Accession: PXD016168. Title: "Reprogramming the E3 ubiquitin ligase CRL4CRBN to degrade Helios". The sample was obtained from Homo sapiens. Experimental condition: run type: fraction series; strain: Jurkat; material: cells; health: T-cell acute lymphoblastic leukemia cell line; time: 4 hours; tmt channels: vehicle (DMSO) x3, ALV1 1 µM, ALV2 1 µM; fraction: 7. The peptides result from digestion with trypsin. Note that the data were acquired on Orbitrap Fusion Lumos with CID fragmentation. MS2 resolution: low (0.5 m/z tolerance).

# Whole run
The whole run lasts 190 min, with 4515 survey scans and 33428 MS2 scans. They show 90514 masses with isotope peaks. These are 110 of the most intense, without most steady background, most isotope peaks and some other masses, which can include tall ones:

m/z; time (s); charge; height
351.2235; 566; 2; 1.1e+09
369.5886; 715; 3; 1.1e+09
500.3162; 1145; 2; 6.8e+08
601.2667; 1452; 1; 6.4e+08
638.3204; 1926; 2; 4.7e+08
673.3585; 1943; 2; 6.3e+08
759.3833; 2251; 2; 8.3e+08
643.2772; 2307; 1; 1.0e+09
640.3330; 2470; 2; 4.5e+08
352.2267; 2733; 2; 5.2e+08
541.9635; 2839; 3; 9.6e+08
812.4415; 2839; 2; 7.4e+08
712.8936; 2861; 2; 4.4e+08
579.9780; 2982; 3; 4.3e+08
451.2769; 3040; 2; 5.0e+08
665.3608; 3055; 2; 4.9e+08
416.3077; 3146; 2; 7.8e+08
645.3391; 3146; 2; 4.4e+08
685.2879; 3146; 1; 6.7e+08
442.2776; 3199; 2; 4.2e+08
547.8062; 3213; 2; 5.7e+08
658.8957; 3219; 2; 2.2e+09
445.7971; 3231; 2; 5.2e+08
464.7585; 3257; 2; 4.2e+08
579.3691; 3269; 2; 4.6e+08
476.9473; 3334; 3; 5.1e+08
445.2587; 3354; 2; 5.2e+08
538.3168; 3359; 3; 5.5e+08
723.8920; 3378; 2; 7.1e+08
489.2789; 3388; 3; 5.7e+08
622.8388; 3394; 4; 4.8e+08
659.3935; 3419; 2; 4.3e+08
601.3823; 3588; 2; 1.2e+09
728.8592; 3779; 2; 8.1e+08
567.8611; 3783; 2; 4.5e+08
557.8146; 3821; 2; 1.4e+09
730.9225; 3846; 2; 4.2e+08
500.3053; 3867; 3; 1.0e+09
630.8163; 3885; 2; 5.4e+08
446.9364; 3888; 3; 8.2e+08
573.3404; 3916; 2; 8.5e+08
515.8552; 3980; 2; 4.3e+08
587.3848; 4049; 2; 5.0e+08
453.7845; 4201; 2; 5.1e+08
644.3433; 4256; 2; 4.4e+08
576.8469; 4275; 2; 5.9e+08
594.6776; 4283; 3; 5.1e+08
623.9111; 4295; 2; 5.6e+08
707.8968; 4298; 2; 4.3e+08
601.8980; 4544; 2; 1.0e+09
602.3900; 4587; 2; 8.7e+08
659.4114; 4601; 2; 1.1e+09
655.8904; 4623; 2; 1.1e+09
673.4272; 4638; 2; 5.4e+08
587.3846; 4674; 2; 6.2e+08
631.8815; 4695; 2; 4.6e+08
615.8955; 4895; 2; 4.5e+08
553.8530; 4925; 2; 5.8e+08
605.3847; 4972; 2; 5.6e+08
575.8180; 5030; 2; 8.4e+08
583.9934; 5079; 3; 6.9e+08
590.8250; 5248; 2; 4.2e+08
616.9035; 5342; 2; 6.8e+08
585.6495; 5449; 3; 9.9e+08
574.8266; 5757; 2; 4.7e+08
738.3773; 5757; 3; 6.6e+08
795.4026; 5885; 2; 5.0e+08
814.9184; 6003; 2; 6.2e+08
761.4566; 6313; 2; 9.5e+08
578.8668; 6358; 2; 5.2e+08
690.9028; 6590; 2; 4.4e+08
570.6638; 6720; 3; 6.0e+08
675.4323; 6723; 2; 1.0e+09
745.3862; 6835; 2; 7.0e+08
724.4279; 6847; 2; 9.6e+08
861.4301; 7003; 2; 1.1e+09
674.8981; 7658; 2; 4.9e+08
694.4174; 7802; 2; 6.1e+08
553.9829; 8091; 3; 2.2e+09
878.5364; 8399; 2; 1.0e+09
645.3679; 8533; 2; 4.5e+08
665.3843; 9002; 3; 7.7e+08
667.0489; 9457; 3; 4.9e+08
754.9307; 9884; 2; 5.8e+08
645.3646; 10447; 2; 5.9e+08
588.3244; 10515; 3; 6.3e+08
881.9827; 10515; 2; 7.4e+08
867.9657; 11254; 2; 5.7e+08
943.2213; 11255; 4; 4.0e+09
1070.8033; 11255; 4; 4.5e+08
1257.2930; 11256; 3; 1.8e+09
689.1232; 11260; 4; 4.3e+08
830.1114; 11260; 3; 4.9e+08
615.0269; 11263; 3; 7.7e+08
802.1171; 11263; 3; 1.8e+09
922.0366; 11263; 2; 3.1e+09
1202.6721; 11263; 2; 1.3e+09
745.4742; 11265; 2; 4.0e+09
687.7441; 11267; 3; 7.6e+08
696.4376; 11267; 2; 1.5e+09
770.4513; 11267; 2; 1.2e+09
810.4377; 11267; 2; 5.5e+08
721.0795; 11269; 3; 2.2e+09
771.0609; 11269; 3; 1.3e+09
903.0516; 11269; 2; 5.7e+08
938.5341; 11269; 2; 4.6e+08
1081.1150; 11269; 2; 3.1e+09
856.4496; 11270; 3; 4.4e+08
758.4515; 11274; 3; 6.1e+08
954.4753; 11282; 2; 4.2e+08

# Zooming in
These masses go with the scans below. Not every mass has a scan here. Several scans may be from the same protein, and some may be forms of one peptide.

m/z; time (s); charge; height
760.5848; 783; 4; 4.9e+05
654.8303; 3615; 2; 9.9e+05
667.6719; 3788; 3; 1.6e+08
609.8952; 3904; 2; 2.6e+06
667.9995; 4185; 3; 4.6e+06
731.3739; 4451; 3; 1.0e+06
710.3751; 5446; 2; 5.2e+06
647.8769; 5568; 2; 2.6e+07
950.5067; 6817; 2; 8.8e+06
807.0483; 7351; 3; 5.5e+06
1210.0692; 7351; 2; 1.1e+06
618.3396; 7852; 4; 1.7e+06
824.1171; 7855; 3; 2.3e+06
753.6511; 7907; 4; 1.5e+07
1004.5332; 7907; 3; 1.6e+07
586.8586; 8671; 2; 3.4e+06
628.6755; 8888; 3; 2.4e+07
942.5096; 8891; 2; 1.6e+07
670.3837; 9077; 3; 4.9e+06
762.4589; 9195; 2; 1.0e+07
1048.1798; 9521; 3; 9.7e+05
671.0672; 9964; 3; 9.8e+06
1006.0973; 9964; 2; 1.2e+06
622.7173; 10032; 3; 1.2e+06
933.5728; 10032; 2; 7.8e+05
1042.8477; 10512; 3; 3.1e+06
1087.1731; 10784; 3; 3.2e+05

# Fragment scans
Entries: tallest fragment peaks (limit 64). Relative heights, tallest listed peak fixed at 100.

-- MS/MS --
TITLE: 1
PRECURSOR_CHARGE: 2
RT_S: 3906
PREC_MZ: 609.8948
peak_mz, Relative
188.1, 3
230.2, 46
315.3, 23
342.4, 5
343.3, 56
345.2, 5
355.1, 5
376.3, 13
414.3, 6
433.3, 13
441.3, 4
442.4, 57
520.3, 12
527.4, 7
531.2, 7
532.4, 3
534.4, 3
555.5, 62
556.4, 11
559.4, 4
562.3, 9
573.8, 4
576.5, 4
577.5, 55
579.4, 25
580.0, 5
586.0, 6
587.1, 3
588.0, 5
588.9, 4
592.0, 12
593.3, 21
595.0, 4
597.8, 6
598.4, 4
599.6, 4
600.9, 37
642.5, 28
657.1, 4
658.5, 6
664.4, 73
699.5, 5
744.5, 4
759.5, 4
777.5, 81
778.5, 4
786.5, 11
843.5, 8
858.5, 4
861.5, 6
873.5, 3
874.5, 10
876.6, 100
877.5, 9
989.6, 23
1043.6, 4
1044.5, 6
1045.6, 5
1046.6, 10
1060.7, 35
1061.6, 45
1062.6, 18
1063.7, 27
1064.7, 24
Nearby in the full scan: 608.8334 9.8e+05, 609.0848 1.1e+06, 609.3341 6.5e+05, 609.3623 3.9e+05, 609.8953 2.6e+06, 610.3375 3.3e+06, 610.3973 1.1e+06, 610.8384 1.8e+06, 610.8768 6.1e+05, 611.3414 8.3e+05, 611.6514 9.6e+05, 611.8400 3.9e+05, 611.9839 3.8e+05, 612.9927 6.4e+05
Fragment ions: 315.3 (a1+), 343.3 (b1+), 376.3 (y1+), 414.3 (a2+), 433.3 (y2+), 442.4 (b2+), 520.3 (y3+), 527.4 (a3+), 555.5 (b3+), 556.4 (b3+ isotope), 559.4 (y4-H2O+), 577.5 (y4+), 600.9 (parent-H2O++), 642.5 (b4+), 664.4 (y5+), 699.5 (b5+), 759.5 (y6-H2O+), 777.5 (y6+), 778.5 (y6+ isotope), 786.5 (b6+), 843.5 (b7+), 858.5 (y7-H2O+), 876.6 (y7+), 877.5 (y7+ isotope)
Peptide call: (tmt)-IVLSGSGK(tmt), probability 0.99
Protein: U4/U6.U5 tri-snRNP-associated protein 1 (SART1, O43290)

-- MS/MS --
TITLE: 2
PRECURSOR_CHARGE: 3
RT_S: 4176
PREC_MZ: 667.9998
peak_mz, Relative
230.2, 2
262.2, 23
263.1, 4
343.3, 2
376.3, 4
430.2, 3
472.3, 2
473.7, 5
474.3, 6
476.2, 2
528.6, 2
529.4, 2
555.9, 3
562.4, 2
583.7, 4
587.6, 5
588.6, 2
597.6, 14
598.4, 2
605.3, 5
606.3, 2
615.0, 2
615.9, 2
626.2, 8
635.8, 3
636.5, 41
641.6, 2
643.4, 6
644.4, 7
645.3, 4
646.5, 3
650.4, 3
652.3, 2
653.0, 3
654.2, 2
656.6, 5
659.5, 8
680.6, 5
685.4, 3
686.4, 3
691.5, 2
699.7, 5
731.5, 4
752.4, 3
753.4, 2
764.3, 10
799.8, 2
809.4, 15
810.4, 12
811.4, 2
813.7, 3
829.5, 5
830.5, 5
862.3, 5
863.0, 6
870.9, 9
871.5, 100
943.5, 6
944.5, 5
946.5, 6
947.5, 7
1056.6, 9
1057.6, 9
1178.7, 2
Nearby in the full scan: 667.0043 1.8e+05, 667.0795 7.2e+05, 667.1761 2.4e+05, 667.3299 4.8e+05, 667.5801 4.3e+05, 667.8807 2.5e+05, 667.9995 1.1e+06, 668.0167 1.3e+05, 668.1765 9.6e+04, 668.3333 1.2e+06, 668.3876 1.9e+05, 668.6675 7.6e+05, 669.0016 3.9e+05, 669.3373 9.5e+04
Fragment ions: 262.2 (y2+), 343.3 (b1+), 473.7 (y8++), 476.2 (y4+), 587.6 (y10++), 597.6 (b9++), 605.3 (y5+), 606.3 (y5+ isotope), 626.2 (b10++), 643.4 (b4+), 752.4 (y6+), 764.3 (b12++), 809.4 (y7+), 829.5 (b6+), 870.9 (b14++), 943.5 (b7+), 946.5 (y8+), 1056.6 (b8+)
Peptide call: (tmt)-LQGDAN(deam)NLHGFEVDSR, probability 0.75; or (tmt)-LQ(deam)GDANNLHGFEVDSR, probability 0.15; or (tmt)-LQGDANN(deam)LHGFEVDSR, probability 0.10
Too few site-determining ions to place the modification firmly.
Protein: DNA-directed RNA polymerases I, II, and III subunit RPABC3 (POLR2H, P52434)

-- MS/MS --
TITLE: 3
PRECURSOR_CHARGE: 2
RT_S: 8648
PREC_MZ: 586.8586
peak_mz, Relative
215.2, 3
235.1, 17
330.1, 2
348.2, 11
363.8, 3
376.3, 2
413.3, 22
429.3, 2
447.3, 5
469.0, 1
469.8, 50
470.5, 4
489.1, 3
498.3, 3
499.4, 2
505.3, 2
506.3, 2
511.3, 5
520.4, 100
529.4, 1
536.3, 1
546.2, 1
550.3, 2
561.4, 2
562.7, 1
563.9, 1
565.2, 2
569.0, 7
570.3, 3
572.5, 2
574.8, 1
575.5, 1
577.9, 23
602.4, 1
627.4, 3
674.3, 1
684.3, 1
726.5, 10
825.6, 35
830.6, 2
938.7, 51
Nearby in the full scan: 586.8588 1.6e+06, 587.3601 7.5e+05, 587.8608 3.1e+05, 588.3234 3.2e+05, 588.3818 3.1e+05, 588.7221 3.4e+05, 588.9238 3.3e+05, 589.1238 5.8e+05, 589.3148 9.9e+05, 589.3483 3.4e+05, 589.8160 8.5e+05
Fragment ions: none
Peptide call: none found

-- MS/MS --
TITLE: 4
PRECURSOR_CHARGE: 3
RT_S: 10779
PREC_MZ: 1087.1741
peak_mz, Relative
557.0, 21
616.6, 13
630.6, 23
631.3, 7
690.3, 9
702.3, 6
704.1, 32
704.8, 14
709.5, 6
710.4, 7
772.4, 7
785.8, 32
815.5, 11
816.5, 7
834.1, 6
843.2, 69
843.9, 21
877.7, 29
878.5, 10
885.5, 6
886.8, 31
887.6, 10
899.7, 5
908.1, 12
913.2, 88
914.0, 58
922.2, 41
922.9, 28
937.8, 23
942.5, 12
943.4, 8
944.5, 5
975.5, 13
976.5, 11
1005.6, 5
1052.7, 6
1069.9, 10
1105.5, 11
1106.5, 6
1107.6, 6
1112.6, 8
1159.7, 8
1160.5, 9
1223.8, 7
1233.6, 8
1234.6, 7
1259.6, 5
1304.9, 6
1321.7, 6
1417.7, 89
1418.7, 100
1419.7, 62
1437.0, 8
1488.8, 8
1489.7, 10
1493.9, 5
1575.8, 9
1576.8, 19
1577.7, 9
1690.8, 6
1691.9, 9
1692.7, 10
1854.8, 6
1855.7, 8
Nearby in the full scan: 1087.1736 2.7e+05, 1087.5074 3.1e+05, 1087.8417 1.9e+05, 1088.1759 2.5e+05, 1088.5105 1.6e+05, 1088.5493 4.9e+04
Fragment ions: 557.0 (b8++), 630.6 (b9++), 702.3 (b5+), 704.1 (b10++), 709.5 (y13++), 785.8 (b11++), 815.5 (b6+), 816.5 (b6+ isotope), 843.2 (b12++), 877.7 (b13-H2O++), 885.5 (y7+), 886.8 (b13++), 913.2 (b14-H2O++), 922.2 (b14++), 942.5 (y8+), 943.4 (y8+ isotope), 975.5 (b7+), 1105.5 (y9+), 1106.5 (y9+ isotope), 1112.6 (b8+), 1159.7 (b19++), 1233.6 (y11+), 1234.6 (y11+ isotope), 1259.6 (b9+), 1417.7 (y13+), 1488.8 (y14+), 1575.8 (y15+), 1690.8 (y16+)
Peptide call: (tmt)-DQATGIC(cam)HFFYDSAPSGAYGTMTYLTR, probability 0.99
Protein: Phosphorylase b kinase regulatory subunit alpha, liver isoform (PHKA2, P46019)

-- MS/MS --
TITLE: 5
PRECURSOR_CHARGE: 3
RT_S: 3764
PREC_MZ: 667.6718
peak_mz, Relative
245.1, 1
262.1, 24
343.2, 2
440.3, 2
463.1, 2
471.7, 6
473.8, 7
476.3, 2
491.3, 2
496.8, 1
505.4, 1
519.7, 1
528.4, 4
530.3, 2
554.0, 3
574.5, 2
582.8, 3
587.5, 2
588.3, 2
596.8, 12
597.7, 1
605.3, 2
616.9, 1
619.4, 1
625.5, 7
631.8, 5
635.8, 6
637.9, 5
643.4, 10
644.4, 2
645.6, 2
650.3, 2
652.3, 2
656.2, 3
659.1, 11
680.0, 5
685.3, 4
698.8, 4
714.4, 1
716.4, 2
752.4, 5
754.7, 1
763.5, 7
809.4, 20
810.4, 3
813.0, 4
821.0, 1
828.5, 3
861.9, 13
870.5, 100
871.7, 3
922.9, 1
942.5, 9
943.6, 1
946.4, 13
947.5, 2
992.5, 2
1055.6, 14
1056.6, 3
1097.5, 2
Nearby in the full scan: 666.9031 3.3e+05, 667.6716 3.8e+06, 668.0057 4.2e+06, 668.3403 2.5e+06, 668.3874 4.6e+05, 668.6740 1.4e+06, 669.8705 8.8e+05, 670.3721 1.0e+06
Fragment ions: 262.1 (y2+), 473.8 (y8++), 528.4 (b3+), 596.8 (b9++), 605.3 (y5+), 643.4 (b4+), 644.4 (b4+ isotope), 680.0 (y12++), 698.8 (b11++), 752.4 (y6+), 763.5 (b12++), 809.4 (y7+), 813.0 (b13++), 828.5 (b6+), 861.9 (b14-H2O++ or b14-NH3++), 870.5 (b14++), 942.5 (b7+), 943.6 (b7+ isotope), 946.4 (y8+), 947.5 (y8+ isotope), 1055.6 (b8+), 1056.6 (b8+ isotope)
Peptide call: (tmt)-LQGDANNLHGFEVDSR, probability 0.99
Protein: DNA-directed RNA polymerases I, II, and III subunit RPABC3 (POLR2H, P52434)

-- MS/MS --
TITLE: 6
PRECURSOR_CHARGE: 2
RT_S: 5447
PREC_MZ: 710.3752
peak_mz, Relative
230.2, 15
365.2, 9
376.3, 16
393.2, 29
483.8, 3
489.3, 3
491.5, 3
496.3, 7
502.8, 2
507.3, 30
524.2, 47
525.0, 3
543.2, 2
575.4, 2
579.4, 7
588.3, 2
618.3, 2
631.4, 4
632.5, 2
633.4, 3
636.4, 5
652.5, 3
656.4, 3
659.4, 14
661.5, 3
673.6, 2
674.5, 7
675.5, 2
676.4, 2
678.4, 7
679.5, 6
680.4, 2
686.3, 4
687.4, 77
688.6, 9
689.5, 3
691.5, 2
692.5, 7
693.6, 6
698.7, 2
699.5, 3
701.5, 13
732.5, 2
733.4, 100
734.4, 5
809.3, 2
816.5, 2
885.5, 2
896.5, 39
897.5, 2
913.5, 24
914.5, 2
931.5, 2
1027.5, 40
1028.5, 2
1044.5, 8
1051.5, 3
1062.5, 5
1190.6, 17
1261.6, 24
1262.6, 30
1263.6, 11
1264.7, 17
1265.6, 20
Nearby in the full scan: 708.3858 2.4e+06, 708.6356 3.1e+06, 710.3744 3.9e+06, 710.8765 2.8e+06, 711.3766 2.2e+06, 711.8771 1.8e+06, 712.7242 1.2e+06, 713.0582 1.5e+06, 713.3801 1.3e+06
Fragment ions: 365.2 (a1+), 376.3 (y1+), 393.2 (b1+), 489.3 (y2-H2O+), 496.3 (a2+), 507.3 (y2+), 524.2 (b2+), 618.3 (y3-H2O+), 636.4 (y3+), 659.4 (a3+), 687.4 (b3+), 701.5 (parent-H2O++), 733.4 (y4+), 734.4 (y4+ isotope), 896.5 (y5+), 897.5 (y5+ isotope), 913.5 (b5+), 914.5 (b5+ isotope), 1027.5 (y6+), 1028.5 (y6+ isotope), 1044.5 (b6+)
Peptide call: (tmt)-YMYPEMK(tmt), probability 0.99
Protein: DENN domain-containing protein 11 (DENND11, A4D1U4)

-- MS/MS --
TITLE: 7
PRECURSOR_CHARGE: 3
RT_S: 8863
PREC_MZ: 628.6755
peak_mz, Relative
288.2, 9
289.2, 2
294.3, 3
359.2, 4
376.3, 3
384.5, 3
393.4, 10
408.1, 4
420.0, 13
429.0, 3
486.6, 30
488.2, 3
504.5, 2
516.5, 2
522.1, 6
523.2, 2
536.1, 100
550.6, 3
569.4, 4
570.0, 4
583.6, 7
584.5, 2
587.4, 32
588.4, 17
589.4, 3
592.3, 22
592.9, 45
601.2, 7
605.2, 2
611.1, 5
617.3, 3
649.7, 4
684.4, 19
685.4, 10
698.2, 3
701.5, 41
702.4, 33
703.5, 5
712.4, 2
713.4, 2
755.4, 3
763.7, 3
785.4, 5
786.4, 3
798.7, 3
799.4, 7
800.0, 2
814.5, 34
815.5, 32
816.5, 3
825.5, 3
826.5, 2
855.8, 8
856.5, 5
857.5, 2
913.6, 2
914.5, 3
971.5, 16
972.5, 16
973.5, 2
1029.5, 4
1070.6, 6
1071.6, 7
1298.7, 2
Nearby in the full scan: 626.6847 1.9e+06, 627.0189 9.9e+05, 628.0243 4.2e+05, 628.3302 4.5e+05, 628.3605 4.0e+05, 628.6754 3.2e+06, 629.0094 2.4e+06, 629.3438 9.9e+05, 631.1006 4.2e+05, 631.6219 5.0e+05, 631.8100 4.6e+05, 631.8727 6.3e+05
Fragment ions: 288.2 (y2+), 294.3 (y5++), 393.4 (b5++), 420.0 (b6-H2O++), 486.6 (b7++), 536.1 (b8++), 569.4 (y5-H2O+), 587.4 (y5+), 592.3 (b9++ or y11-NH3++), 684.4 (b4+), 685.4 (b4+ isotope), 701.5 (y6+), 785.4 (b5+), 814.5 (y7+), 856.5 (b6+), 857.5 (b6+ isotope), 913.6 (y8+), 971.5 (b7+), 1070.6 (b8+)
Peptide call: (tmt)-EEPVTADVINPMALR, probability 0.99
Protein: U4/U6.U5 tri-snRNP-associated protein 1 (SART1, O43290)

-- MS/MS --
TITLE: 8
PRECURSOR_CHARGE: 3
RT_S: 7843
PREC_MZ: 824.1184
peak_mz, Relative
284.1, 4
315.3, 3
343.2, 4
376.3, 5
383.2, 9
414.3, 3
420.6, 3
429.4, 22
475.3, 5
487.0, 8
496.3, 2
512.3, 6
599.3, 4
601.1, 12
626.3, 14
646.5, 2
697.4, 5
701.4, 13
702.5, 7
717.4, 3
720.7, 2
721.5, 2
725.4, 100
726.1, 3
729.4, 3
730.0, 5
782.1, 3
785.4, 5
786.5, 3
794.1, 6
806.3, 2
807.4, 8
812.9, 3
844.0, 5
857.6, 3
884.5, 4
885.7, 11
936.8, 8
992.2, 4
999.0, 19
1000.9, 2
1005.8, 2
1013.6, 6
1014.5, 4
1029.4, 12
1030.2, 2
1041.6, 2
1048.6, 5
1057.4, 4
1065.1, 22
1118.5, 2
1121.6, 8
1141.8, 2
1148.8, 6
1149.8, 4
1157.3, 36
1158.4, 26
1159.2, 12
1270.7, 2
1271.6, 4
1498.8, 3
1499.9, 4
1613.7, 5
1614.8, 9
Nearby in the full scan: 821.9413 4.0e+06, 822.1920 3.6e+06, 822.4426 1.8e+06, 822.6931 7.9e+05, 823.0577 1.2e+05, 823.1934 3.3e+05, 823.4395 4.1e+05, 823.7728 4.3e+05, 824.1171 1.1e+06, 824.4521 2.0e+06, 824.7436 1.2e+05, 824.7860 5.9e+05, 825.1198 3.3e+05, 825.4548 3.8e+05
Fragment ions: 315.3 (a1+), 343.2 (b1+), 376.3 (y1+), 414.3 (b2+), 429.4 (y5++), 475.3 (y2+), 487.0 (y6++ or y10+++), 599.3 (b4+), 601.1 (y8++), 701.4 (y4+), 702.5 (y4+ isotope), 729.4 (y10++), 785.4 (b5+), 786.5 (b5+ isotope), 794.1 (y11++), 807.4 (b12++), 857.6 (y5+), 884.5 (b6+), 885.7 (b13++), 1013.6 (b7+), 1014.5 (b7+ isotope), 1029.4 (y15++), 1141.8 (b8+), 1270.7 (b9+), 1498.8 (b11+), 1613.7 (b12+)
Peptide call: (tmt)-LAGQWVEQEVEDRPEVK(tmt), probability 0.99
Protein: Box C/D snoRNA protein 1 (ZNHIT6, Q9NWK9)

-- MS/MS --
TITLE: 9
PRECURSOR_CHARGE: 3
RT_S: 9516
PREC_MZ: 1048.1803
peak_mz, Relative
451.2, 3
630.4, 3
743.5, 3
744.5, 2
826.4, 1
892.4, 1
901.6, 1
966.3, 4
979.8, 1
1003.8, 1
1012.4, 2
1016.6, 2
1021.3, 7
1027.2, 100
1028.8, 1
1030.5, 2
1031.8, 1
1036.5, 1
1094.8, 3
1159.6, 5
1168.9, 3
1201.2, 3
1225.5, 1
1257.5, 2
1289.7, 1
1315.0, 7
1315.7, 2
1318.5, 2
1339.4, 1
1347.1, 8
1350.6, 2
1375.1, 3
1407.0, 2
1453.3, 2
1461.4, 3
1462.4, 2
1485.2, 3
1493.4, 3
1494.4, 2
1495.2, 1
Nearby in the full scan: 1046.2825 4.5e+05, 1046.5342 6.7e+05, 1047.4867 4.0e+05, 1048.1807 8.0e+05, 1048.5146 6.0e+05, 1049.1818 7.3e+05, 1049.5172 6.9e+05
Fragment ions: 451.2 (y3+), 630.4 (b4+), 743.5 (b5+), 744.5 (b5+ isotope), 966.3 (b16++), 1030.5 (b17++), 1094.8 (b18++), 1159.6 (b19++), 1347.1 (b22++), 1407.0 (y24++)
Peptide call: (tmt)-TLGEIPTYGLAGNREEQEELM(ox)DFER, probability 0.90
Protein: U4/U6.U5 tri-snRNP-associated protein 1 (SART1, O43290)

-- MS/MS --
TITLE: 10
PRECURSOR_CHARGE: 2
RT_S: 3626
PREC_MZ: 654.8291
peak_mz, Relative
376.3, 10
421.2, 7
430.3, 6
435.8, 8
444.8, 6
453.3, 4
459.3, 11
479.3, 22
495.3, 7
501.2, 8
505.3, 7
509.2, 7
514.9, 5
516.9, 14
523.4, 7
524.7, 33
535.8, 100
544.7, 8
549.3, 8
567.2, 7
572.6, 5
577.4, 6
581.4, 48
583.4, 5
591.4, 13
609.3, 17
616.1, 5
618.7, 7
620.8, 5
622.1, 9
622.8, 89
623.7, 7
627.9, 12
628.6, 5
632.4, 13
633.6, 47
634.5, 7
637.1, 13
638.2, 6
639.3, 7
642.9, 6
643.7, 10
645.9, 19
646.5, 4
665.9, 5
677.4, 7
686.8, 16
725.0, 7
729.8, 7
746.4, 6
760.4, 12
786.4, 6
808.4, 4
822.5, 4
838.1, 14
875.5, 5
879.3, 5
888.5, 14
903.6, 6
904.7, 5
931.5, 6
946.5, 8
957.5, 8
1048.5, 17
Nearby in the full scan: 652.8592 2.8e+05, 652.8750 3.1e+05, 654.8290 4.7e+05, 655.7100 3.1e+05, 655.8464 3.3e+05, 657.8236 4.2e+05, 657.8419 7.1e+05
Fragment ions: 421.2 (y3+), 430.3 (b2+), 501.2 (b3+), 549.3 (y4+), 632.4 (b4+), 645.9 (parent-H2O++), 677.4 (y5+), 760.4 (b5+), 808.4 (y6+), 879.3 (y7+), 888.5 (b6+), 1048.5 (b7+)
Peptide call: (tmt)-TVAMQQC(cam)IE, probability 0.90
Protein: Methionyl-tRNA formyltransferase, mitochondrial (MTFMT, Q96DP5)

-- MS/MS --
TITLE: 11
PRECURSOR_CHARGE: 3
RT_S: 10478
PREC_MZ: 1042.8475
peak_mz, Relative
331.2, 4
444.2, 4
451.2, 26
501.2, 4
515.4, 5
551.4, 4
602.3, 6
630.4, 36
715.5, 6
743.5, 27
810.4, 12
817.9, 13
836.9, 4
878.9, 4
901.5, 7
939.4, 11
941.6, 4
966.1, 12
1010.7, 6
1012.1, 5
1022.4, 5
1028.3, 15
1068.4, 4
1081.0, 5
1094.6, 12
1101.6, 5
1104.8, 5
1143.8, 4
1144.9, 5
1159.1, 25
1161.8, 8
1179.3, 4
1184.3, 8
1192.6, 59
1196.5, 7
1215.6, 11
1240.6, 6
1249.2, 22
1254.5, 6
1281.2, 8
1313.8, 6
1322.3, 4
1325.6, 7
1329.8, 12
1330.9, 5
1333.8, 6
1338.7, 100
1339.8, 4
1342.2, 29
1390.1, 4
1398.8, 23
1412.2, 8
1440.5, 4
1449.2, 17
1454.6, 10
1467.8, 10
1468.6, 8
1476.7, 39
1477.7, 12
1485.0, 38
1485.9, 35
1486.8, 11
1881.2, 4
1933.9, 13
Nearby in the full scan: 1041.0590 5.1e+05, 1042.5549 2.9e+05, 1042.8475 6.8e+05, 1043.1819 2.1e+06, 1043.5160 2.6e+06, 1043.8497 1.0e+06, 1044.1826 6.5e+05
Compared with scan 9, the neutral mass is about 16.00 Da lighter. Shared peaks include that scan's b4+, b5+, b16++, b18++, b19++ and y3+. Shifted by that mass, divided by the ion's charge: scan 9's b22++ to 1338.7, y24++ to 1398.8.
Fragment ions: 331.2 (b1+), 444.2 (b2+), 451.2 (y3+), 501.2 (b3+), 602.3 (a4+), 630.4 (b4+), 715.5 (a5+), 743.5 (b5+), 810.4 (y6+), 836.9 (b14++), 901.5 (b15++), 939.4 (y7+), 941.6 (b7+), 966.1 (b16++), 1012.1 (y17++), 1068.4 (y8+), 1094.6 (b18++), 1104.8 (b8+), 1159.1 (b19++), 1161.8 (b9+), 1192.6 (y20++), 1196.5 (y9+), 1215.6 (b20++), 1249.2 (y21++), 1281.2 (b21++), 1313.8 (y22++), 1325.6 (y10+), 1329.8 (b22-H2O++), 1338.7 (b22++), 1342.2 (y23++), 1398.8 (y24++), 1412.2 (b23++), 1454.6 (y11+), 1467.8 (b24-H2O++), 1476.7 (b24++)
Peptide call: (tmt)-TLGEIPTYGLAGNREEQEELMDFER, probability 0.99
Protein: U4/U6.U5 tri-snRNP-associated protein 1 (SART1, O43290)

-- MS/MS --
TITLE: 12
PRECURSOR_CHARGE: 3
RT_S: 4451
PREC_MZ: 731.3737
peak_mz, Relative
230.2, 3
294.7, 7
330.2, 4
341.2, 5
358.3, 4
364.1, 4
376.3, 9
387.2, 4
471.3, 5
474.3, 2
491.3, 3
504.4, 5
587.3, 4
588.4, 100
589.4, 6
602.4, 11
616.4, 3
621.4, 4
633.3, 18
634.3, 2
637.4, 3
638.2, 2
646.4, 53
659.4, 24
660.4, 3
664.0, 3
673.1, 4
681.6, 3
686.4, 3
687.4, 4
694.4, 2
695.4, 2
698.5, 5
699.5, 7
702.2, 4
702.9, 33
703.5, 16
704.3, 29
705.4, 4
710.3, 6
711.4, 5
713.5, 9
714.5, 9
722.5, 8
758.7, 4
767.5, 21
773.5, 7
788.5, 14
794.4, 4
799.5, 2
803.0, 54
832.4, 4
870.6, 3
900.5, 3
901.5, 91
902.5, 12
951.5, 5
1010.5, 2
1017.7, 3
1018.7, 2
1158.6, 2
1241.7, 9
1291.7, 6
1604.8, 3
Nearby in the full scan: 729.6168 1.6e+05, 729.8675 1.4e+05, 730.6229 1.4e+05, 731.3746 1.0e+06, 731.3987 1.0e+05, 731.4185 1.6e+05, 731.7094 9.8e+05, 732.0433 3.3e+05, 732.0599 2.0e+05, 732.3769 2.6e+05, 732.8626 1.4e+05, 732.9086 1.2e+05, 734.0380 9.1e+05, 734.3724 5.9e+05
Fragment ions: 330.2 (y4++), 358.3 (y1-H2O+), 376.3 (y1+), 491.3 (y2+), 588.4 (y3+ or b3+), 621.4 (b9++), 637.4 (y9-H2O++), 646.4 (y9++), 659.4 (y4+), 660.4 (y4+ isotope), 702.9 (b10++), 767.5 (b11++), 773.5 (b5+), 788.5 (y5+), 803.0 (y12++ or b12++), 901.5 (b6+), 902.5 (b6+ isotope), 951.5 (y6+), 1241.7 (b9+), 1291.7 (y9+)
Peptide call: (tmt)-MLNNAQPDQYEAPDK(tmt), probability 0.99
Protein: Transportin-1 (TNPO1, Q92973)

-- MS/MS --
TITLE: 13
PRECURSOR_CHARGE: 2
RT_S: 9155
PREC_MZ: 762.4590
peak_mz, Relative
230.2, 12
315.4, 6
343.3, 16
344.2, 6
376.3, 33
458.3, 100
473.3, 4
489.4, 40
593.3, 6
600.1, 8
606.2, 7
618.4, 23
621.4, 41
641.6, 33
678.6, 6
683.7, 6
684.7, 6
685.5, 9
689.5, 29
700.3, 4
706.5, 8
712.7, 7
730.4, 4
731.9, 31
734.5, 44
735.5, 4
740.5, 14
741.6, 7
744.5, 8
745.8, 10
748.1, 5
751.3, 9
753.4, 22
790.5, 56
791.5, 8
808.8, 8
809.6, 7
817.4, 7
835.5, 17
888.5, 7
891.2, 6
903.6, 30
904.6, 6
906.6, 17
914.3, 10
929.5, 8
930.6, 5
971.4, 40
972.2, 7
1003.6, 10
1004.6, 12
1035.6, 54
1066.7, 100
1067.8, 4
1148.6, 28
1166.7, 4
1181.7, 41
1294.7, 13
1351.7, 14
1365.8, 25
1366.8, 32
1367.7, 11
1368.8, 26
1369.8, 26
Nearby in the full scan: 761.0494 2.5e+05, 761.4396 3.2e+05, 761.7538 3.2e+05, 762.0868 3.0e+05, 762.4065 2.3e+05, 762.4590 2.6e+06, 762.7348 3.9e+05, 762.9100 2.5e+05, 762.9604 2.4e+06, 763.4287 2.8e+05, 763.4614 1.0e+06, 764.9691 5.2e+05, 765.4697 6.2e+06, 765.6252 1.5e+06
Fragment ions: 315.4 (a1+), 343.3 (b1+), 376.3 (y1+), 458.3 (b2+), 489.4 (y2+), 593.3 (a3+), 618.4 (y3+), 621.4 (b3+), 689.5 (y4+), 706.5 (a4+), 734.5 (b4+), 735.5 (b4+ isotope), 753.4 (parent-H2O++), 790.5 (y5+), 791.5 (y5+ isotope), 817.4 (b5-H2O+), 835.5 (b5+), 888.5 (b6-H2O+), 903.6 (y6+), 904.6 (y6+ isotope), 906.6 (b6+), 1035.6 (b7+), 1066.7 (y7+), 1067.8 (y7+ isotope), 1148.6 (b8+), 1181.7 (y8+)
Peptide call: (tmt)-LDYITAEIK(tmt), probability 0.99
Protein: Prefoldin subunit 6 (PFDN6, O15212)

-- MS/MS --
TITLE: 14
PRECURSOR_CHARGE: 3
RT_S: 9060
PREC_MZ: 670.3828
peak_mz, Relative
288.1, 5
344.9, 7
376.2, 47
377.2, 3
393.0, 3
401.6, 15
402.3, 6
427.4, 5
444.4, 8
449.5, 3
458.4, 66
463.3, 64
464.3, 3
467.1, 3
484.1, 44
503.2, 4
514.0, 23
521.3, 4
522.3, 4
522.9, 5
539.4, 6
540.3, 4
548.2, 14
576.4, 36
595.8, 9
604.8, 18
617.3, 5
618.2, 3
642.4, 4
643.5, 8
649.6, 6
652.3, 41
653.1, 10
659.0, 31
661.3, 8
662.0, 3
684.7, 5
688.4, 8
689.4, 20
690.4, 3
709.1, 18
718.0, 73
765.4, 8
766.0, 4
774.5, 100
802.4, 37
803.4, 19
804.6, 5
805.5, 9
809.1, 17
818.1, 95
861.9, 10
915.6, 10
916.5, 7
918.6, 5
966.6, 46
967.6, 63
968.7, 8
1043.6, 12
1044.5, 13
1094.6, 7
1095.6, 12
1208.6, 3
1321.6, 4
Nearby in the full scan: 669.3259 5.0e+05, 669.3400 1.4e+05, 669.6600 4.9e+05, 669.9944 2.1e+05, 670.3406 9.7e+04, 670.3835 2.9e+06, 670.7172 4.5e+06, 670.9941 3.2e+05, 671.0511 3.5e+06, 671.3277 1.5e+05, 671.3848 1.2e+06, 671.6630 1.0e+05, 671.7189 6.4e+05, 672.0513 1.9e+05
Fragment ions: 288.1 (y2+), 458.4 (b7++), 484.1 (y8++), 503.2 (b3+), 548.2 (y9++), 604.8 (y10++), 617.3 (b4+), 642.4 (y5+), 661.3 (y11++), 688.4 (b5+), 802.4 (b6+), 803.4 (b6+ isotope), 861.9 (b14++), 915.6 (b7+), 966.6 (y8+), 1043.6 (b8+), 1094.6 (y9+)
Peptide call: (tmt)-SGENANIQPNIQLILR, probability 0.99
Protein: Mediator of RNA polymerase II transcription subunit 24 (MED24, O75448)

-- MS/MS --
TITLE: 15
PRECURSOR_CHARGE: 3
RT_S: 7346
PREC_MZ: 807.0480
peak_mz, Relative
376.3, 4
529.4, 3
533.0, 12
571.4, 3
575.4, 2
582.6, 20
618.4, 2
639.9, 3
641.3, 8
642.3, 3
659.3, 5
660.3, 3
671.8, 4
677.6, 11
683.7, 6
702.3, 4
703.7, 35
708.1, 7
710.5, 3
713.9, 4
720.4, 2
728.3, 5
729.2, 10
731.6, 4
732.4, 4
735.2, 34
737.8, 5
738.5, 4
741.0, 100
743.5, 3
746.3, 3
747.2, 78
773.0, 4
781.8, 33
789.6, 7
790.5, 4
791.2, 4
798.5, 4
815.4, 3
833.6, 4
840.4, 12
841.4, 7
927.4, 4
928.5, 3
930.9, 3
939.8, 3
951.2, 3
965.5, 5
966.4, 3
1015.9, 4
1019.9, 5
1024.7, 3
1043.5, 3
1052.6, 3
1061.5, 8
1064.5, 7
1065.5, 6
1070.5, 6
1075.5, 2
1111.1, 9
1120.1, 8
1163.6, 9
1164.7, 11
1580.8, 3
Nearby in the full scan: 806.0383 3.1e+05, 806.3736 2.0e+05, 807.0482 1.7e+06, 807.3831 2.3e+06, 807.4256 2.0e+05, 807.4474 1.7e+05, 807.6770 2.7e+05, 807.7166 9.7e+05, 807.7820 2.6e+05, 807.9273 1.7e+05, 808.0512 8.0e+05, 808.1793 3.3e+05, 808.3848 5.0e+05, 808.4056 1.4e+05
Fragment ions: 533.0 (b7++), 582.6 (b8++), 703.7 (b10++), 743.5 (y6+), 747.2 (b11++), 781.8 (b12-H2O++), 840.4 (y7+), 841.4 (y7+ isotope), 927.4 (y8+), 928.5 (y8+ isotope), 965.5 (b6+), 966.4 (b6+ isotope), 1064.5 (b7+), 1065.5 (b7+ isotope), 1163.6 (b8+)
Peptide call: (tmt)-QLSYDEVVNQSSPSNC(cam)TVY, probability 0.90
Protein: Cytotoxic granule associated RNA binding protein TIA1 (TIA1, P31483)

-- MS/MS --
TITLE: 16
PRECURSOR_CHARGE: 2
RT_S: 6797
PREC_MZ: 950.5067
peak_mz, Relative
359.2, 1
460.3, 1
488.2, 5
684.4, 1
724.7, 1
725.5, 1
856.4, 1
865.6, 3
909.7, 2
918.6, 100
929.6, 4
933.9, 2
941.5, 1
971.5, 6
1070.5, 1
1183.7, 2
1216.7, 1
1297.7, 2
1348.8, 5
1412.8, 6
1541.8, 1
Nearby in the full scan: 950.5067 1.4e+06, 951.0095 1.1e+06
Relative to scan 7, the neutral mass is about 15.99 Da heavier. Recurring here: that scan's b4+, b6+, b7+ and b8+. Moved by the same mass: that scan's y8+ to 929.6.
Fragment ions: 460.3 (a2+), 684.4 (b4+), 856.4 (b6+), 929.6 (y8+), 971.5 (b7+), 1070.5 (b8+), 1183.7 (b9+), 1412.8 (y13+)
Peptide call: (tmt)-EEPVTADVINPM(ox)ALR, probability 0.99
Protein: U4/U6.U5 tri-snRNP-associated protein 1 (SART1, O43290)

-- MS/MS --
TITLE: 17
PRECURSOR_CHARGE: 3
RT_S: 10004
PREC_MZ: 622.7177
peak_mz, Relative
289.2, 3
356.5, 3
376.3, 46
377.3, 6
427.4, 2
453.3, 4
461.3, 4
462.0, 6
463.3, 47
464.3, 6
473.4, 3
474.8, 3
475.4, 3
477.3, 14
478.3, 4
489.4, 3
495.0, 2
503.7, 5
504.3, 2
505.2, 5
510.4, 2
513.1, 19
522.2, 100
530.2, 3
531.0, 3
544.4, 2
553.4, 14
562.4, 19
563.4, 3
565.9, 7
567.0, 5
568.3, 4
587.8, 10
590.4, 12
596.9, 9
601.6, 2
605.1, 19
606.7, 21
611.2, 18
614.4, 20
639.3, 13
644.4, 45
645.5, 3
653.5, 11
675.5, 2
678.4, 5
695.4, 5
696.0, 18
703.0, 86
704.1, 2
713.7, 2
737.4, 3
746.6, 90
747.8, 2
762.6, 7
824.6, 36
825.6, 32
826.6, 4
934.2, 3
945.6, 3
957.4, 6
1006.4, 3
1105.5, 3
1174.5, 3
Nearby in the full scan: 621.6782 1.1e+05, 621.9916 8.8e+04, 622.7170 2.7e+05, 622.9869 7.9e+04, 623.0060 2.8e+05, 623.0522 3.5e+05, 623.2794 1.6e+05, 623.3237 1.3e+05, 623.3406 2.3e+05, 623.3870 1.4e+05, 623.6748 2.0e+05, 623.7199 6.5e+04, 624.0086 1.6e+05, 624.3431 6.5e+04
Fragment ions: 376.3 (y1+), 377.3 (y1+ isotope), 461.3 (b7++), 473.4 (y6++), 477.3 (y2+), 478.3 (y2+ isotope), 513.1 (y7-H2O++), 522.2 (y7++), 590.4 (y3+), 614.4 (b4+), 639.3 (b10++), 653.5 (y10-H2O++), 762.6 (y12++), 824.6 (b6+), 945.6 (y6+)
Peptide call: (tmt)-IISAPLPPEELTK(tmt), probability 0.99
Protein: Phosphorylase b kinase regulatory subunit alpha, liver isoform (PHKA2, P46019)

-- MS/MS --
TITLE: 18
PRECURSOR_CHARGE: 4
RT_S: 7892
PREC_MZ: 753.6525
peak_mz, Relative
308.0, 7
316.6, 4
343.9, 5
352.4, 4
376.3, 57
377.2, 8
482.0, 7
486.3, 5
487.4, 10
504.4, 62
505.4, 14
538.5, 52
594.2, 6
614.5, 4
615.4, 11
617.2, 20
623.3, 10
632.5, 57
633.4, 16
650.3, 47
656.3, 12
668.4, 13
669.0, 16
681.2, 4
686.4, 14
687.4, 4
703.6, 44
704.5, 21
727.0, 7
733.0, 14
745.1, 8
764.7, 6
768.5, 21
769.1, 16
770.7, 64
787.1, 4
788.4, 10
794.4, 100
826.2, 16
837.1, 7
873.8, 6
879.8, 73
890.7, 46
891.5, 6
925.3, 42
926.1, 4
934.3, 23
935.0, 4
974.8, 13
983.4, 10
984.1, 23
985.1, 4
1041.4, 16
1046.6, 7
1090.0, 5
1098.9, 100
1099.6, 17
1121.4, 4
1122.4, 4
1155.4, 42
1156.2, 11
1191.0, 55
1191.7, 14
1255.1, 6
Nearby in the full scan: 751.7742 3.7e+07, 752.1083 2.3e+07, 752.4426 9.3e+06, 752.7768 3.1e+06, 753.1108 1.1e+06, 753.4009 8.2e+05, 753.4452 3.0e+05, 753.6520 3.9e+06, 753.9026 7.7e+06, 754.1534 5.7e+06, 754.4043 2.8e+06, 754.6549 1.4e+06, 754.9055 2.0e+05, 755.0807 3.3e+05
Fragment ions: 352.4 (y4++), 376.3 (y1+), 377.2 (y1+ isotope), 482.0 (b4++), 486.3 (y2-H2O+), 487.4 (y2-NH3+), 504.4 (y2+), 505.4 (y2+ isotope), 538.5 (b5++), 614.5 (y3-H2O+), 615.4 (y3-NH3+), 617.2 (y9++), 632.5 (y3+), 633.4 (y3+ isotope), 668.4 (b7++), 686.4 (y4-NH3+), 687.4 (y4-NH3+ isotope), 703.6 (y4+), 704.5 (y4+ isotope), 768.5 (b9++), 826.2 (b10++), 890.7 (b11++), 925.3 (b12-H2O++), 934.3 (b12++), 974.8 (b13-H2O++), 983.4 (b13++), 1041.4 (b14++), 1046.6 (y7+), 1098.9 (b15++), 1155.4 (b16++), 1191.0 (b17++)
Peptide call: (tmt)-K(tmt)PDYLPYAEDESVDDLAQQK(tmt), probability 0.99
Protein: U4/U6.U5 tri-snRNP-associated protein 1 (SART1, O43290)

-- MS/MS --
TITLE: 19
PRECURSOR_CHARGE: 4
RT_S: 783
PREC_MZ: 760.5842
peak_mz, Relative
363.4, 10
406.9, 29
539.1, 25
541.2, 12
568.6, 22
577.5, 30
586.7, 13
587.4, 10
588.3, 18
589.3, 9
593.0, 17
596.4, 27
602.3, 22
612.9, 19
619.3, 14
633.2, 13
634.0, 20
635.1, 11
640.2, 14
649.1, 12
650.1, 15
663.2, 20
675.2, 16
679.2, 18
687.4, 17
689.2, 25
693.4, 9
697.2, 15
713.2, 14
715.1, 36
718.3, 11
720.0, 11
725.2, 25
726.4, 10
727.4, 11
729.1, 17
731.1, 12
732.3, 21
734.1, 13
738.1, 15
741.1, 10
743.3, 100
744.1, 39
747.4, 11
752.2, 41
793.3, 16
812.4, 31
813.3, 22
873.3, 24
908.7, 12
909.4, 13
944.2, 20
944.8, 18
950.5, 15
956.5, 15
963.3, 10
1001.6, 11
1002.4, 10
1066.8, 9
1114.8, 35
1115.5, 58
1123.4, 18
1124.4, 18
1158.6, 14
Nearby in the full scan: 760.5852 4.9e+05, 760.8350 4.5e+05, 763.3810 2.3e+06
Fragment ions: 363.4 (b4++), 406.9 (b5++), 577.5 (b8++), 588.3 (b3+), 589.3 (b3+ isotope), 602.3 (y5-NH3+ or b15+++), 612.9 (b9++), 619.3 (y5+), 743.3 (y20+++), 747.4 (y6+), 812.4 (b5+), 908.7 (y16++), 909.4 (b6+), 944.2 (y17++), 963.3 (y8+), 1001.6 (y18++), 1114.8 (y20++), 1123.4 (y9+)
Peptide call: (tmt)-QTEHSPEDAAC(cam)GPGHIC(cam)SEQNTNDR, probability 0.99
Protein: E3 ubiquitin-protein ligase Praja-2 (PJA2, O43164)

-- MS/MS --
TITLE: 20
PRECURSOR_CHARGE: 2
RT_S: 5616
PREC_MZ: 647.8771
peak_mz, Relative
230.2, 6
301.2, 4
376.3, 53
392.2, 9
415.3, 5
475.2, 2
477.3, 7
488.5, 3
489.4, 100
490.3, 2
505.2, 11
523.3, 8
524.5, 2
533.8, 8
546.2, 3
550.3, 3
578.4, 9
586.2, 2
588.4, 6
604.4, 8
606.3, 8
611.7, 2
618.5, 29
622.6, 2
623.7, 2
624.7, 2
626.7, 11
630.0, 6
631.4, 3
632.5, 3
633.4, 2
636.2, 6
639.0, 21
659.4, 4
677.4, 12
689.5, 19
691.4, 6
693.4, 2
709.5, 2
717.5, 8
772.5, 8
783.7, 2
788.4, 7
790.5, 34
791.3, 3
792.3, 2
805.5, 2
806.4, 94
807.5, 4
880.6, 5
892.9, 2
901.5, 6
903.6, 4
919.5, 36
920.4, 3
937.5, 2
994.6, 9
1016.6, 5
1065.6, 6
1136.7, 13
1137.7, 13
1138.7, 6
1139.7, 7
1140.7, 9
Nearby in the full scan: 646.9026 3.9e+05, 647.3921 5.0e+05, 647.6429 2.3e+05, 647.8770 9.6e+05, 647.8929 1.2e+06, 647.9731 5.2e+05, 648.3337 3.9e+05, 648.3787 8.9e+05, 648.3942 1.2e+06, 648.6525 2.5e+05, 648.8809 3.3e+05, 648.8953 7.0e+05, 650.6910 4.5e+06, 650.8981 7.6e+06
Against scan 13, the neutral mass is about 229.16 Da lighter. The peaks in common include that scan's y1+, y2+, y3+, y4+, y5+ and y6+. Shifted by that mass: that scan's b3+ to 392.2, b4+ to 505.2, b5+ to 606.3, b6+ to 677.4, b7+ to 806.4.
Fragment ions: 376.3 (y1+), 392.2 (b3+), 477.3 (a4+), 489.4 (y2+), 490.3 (y2+ isotope), 505.2 (b4+), 578.4 (a5+), 588.4 (b5-H2O+), 606.3 (b5+), 618.5 (y3+), 639.0 (parent-H2O++), 659.4 (b6-H2O+), 677.4 (b6+), 689.5 (y4+), 772.5 (y5-H2O+), 788.4 (b7-H2O+), 790.5 (y5+), 806.4 (b7+), 807.5 (b7+ isotope), 901.5 (b8-H2O+), 903.6 (y6+), 919.5 (b8+), 920.4 (b8+ isotope)
Peptide call: LDYITAEIK(tmt), probability 0.99
Protein: Prefoldin subunit 6 (PFDN6, O15212)

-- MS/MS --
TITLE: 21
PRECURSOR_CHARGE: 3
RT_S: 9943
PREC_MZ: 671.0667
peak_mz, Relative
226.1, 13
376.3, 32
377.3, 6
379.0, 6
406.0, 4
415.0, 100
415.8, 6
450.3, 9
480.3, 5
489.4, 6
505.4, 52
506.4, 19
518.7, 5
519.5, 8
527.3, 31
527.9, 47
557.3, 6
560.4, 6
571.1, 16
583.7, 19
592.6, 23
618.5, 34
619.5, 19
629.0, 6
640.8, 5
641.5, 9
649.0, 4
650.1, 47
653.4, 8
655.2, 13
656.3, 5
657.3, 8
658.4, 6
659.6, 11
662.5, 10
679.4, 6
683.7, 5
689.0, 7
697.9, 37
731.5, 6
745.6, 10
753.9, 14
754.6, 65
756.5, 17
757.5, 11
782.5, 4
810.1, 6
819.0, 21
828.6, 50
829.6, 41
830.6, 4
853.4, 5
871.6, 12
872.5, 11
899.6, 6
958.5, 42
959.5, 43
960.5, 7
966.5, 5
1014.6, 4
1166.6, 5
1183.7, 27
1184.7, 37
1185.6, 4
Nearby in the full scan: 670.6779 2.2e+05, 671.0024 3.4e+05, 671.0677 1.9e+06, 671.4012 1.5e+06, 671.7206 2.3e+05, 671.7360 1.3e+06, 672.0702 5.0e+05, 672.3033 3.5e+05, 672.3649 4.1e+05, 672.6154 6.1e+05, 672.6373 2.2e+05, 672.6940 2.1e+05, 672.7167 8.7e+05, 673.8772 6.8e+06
Fragment ions: 376.3 (y1+), 377.3 (y1+ isotope), 415.0 (y5++), 505.4 (y2+), 506.4 (y2+ isotope), 519.5 (b8-H2O++), 527.3 (y7++), 571.1 (y8++), 592.6 (b9++), 618.5 (y3+), 657.3 (b4+), 697.9 (b11++), 731.5 (y4+), 753.9 (b12++), 756.5 (b5+), 782.5 (y12-H2O++), 819.0 (b13++), 828.6 (y5+), 853.4 (b6-H2O+), 871.6 (b6+), 958.5 (b7+), 1166.6 (b9-NH3+), 1183.7 (b9+)
Peptide call: (tmt)-SLNLVDSPQPLLEK(tmt), probability 0.99
Protein: Phosphorylase b kinase regulatory subunit alpha, liver isoform (PHKA2, P46019)

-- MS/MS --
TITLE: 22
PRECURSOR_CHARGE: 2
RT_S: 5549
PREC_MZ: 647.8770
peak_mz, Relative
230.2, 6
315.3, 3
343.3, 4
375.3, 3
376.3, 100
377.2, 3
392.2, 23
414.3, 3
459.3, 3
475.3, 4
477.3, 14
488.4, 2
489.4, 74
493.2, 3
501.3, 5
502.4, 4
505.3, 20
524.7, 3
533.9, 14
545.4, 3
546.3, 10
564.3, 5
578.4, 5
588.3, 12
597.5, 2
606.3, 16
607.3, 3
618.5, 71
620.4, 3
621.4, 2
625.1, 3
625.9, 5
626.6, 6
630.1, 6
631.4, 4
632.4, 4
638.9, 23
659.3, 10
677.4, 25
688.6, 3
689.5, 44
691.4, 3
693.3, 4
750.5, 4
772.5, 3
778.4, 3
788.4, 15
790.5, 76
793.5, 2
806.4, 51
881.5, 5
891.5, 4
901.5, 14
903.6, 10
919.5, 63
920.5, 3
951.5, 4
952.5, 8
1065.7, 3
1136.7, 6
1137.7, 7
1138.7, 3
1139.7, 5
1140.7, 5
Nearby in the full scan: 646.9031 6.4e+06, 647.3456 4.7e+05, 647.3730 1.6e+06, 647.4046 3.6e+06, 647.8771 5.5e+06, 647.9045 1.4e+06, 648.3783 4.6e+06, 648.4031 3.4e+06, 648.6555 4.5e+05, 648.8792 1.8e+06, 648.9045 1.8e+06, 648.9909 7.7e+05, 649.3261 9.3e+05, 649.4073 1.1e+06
Same precursor as scan 20. Shared peaks include scan 20's b7+, b8+, y1+, y2+, y3+, y4+, y5+ and y6+.
Fragment ions: 376.3 (y1+), 377.2 (y1+ isotope), 392.2 (b3+), 477.3 (a4+), 489.4 (y2+), 505.3 (b4+), 533.9 (y7++), 578.4 (a5+), 588.3 (b5-H2O+), 606.3 (b5+), 607.3 (b5+ isotope), 618.5 (y3+), 638.9 (parent-H2O++), 659.3 (b6-H2O+), 677.4 (b6+), 689.5 (y4+), 772.5 (y5-H2O+), 778.4 (a7+), 788.4 (b7-H2O+), 790.5 (y5+), 806.4 (b7+), 891.5 (a8+), 901.5 (b8-H2O+), 903.6 (y6+), 919.5 (b8+), 920.5 (b8+ isotope)
Peptide call: LDYITAEIK(tmt), probability 0.99
Protein: Prefoldin subunit 6 (PFDN6, O15212)

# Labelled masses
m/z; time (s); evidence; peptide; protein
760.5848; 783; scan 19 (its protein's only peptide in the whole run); (tmt)-QTEHSPEDAAC(cam)GPGHIC(cam)SEQNTNDR; PJA2 (rests on one peptide)
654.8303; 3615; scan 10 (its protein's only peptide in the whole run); (tmt)-TVAMQQC(cam)IE; MTFMT (rests on one peptide)
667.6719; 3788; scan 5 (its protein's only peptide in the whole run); (tmt)-LQGDANNLHGFEVDSR; POLR2H (rests on one peptide)
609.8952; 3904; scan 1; (tmt)-IVLSGSGK(tmt); SART1
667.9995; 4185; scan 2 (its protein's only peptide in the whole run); (tmt)-LQGDAN(deam)NLHGFEVDSR (site uncertain); POLR2H (rests on one peptide)
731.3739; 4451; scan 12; (tmt)-MLNNAQPDQYEAPDK(tmt); TNPO1
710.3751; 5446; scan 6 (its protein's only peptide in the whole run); (tmt)-YMYPEMK(tmt); DENND11 (rests on one peptide)
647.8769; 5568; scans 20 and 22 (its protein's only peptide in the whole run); LDYITAEIK(tmt); PFDN6 (rests on one peptide)
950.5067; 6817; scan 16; (tmt)-EEPVTADVINPM(ox)ALR; SART1
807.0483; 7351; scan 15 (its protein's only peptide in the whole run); (tmt)-QLSYDEVVNQSSPSNC(cam)TVY; TIA1 (rests on one peptide)
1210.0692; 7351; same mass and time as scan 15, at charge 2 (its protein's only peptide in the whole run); (tmt)-QLSYDEVVNQSSPSNC(cam)TVY; TIA1 (rests on one peptide)
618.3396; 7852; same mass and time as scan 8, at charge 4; (tmt)-LAGQWVEQEVEDRPEVK(tmt); ZNHIT6
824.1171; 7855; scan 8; (tmt)-LAGQWVEQEVEDRPEVK(tmt); ZNHIT6
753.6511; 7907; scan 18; (tmt)-K(tmt)PDYLPYAEDESVDDLAQQK(tmt); SART1
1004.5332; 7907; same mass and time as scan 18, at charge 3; (tmt)-K(tmt)PDYLPYAEDESVDDLAQQK(tmt); SART1
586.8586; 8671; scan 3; unknown; -
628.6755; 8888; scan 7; (tmt)-EEPVTADVINPMALR; SART1
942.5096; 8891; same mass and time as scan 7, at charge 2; (tmt)-EEPVTADVINPMALR; SART1
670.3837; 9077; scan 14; (tmt)-SGENANIQPNIQLILR; MED24
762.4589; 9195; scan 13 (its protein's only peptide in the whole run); (tmt)-LDYITAEIK(tmt); PFDN6 (rests on one peptide)
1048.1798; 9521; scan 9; (tmt)-TLGEIPTYGLAGNREEQEELM(ox)DFER; SART1
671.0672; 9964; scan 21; (tmt)-SLNLVDSPQPLLEK(tmt); PHKA2
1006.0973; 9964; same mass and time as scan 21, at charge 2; (tmt)-SLNLVDSPQPLLEK(tmt); PHKA2
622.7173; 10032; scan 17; (tmt)-IISAPLPPEELTK(tmt); PHKA2
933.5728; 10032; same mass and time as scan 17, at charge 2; (tmt)-IISAPLPPEELTK(tmt); PHKA2
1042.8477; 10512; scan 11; (tmt)-TLGEIPTYGLAGNREEQEELMDFER; SART1
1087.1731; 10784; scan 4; (tmt)-DQATGIC(cam)HFFYDSAPSGAYGTMTYLTR; PHKA2

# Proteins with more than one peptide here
- Scans 1, 7, 9, 11, 16 and 18: 4 peptides of U4/U6.U5 tri-snRNP-associated protein 1 (SART1, O43290). These scans cover residues 148-162, 310-329, 562-586 and 784-791 of its 800 residues.
- Scans 4, 17 and 21: 3 peptides of Phosphorylase b kinase regulatory subunit alpha, liver isoform (PHKA2, P46019). These scans cover residues 729-742, 863-875 and 1191-1217 of its 1235 residues.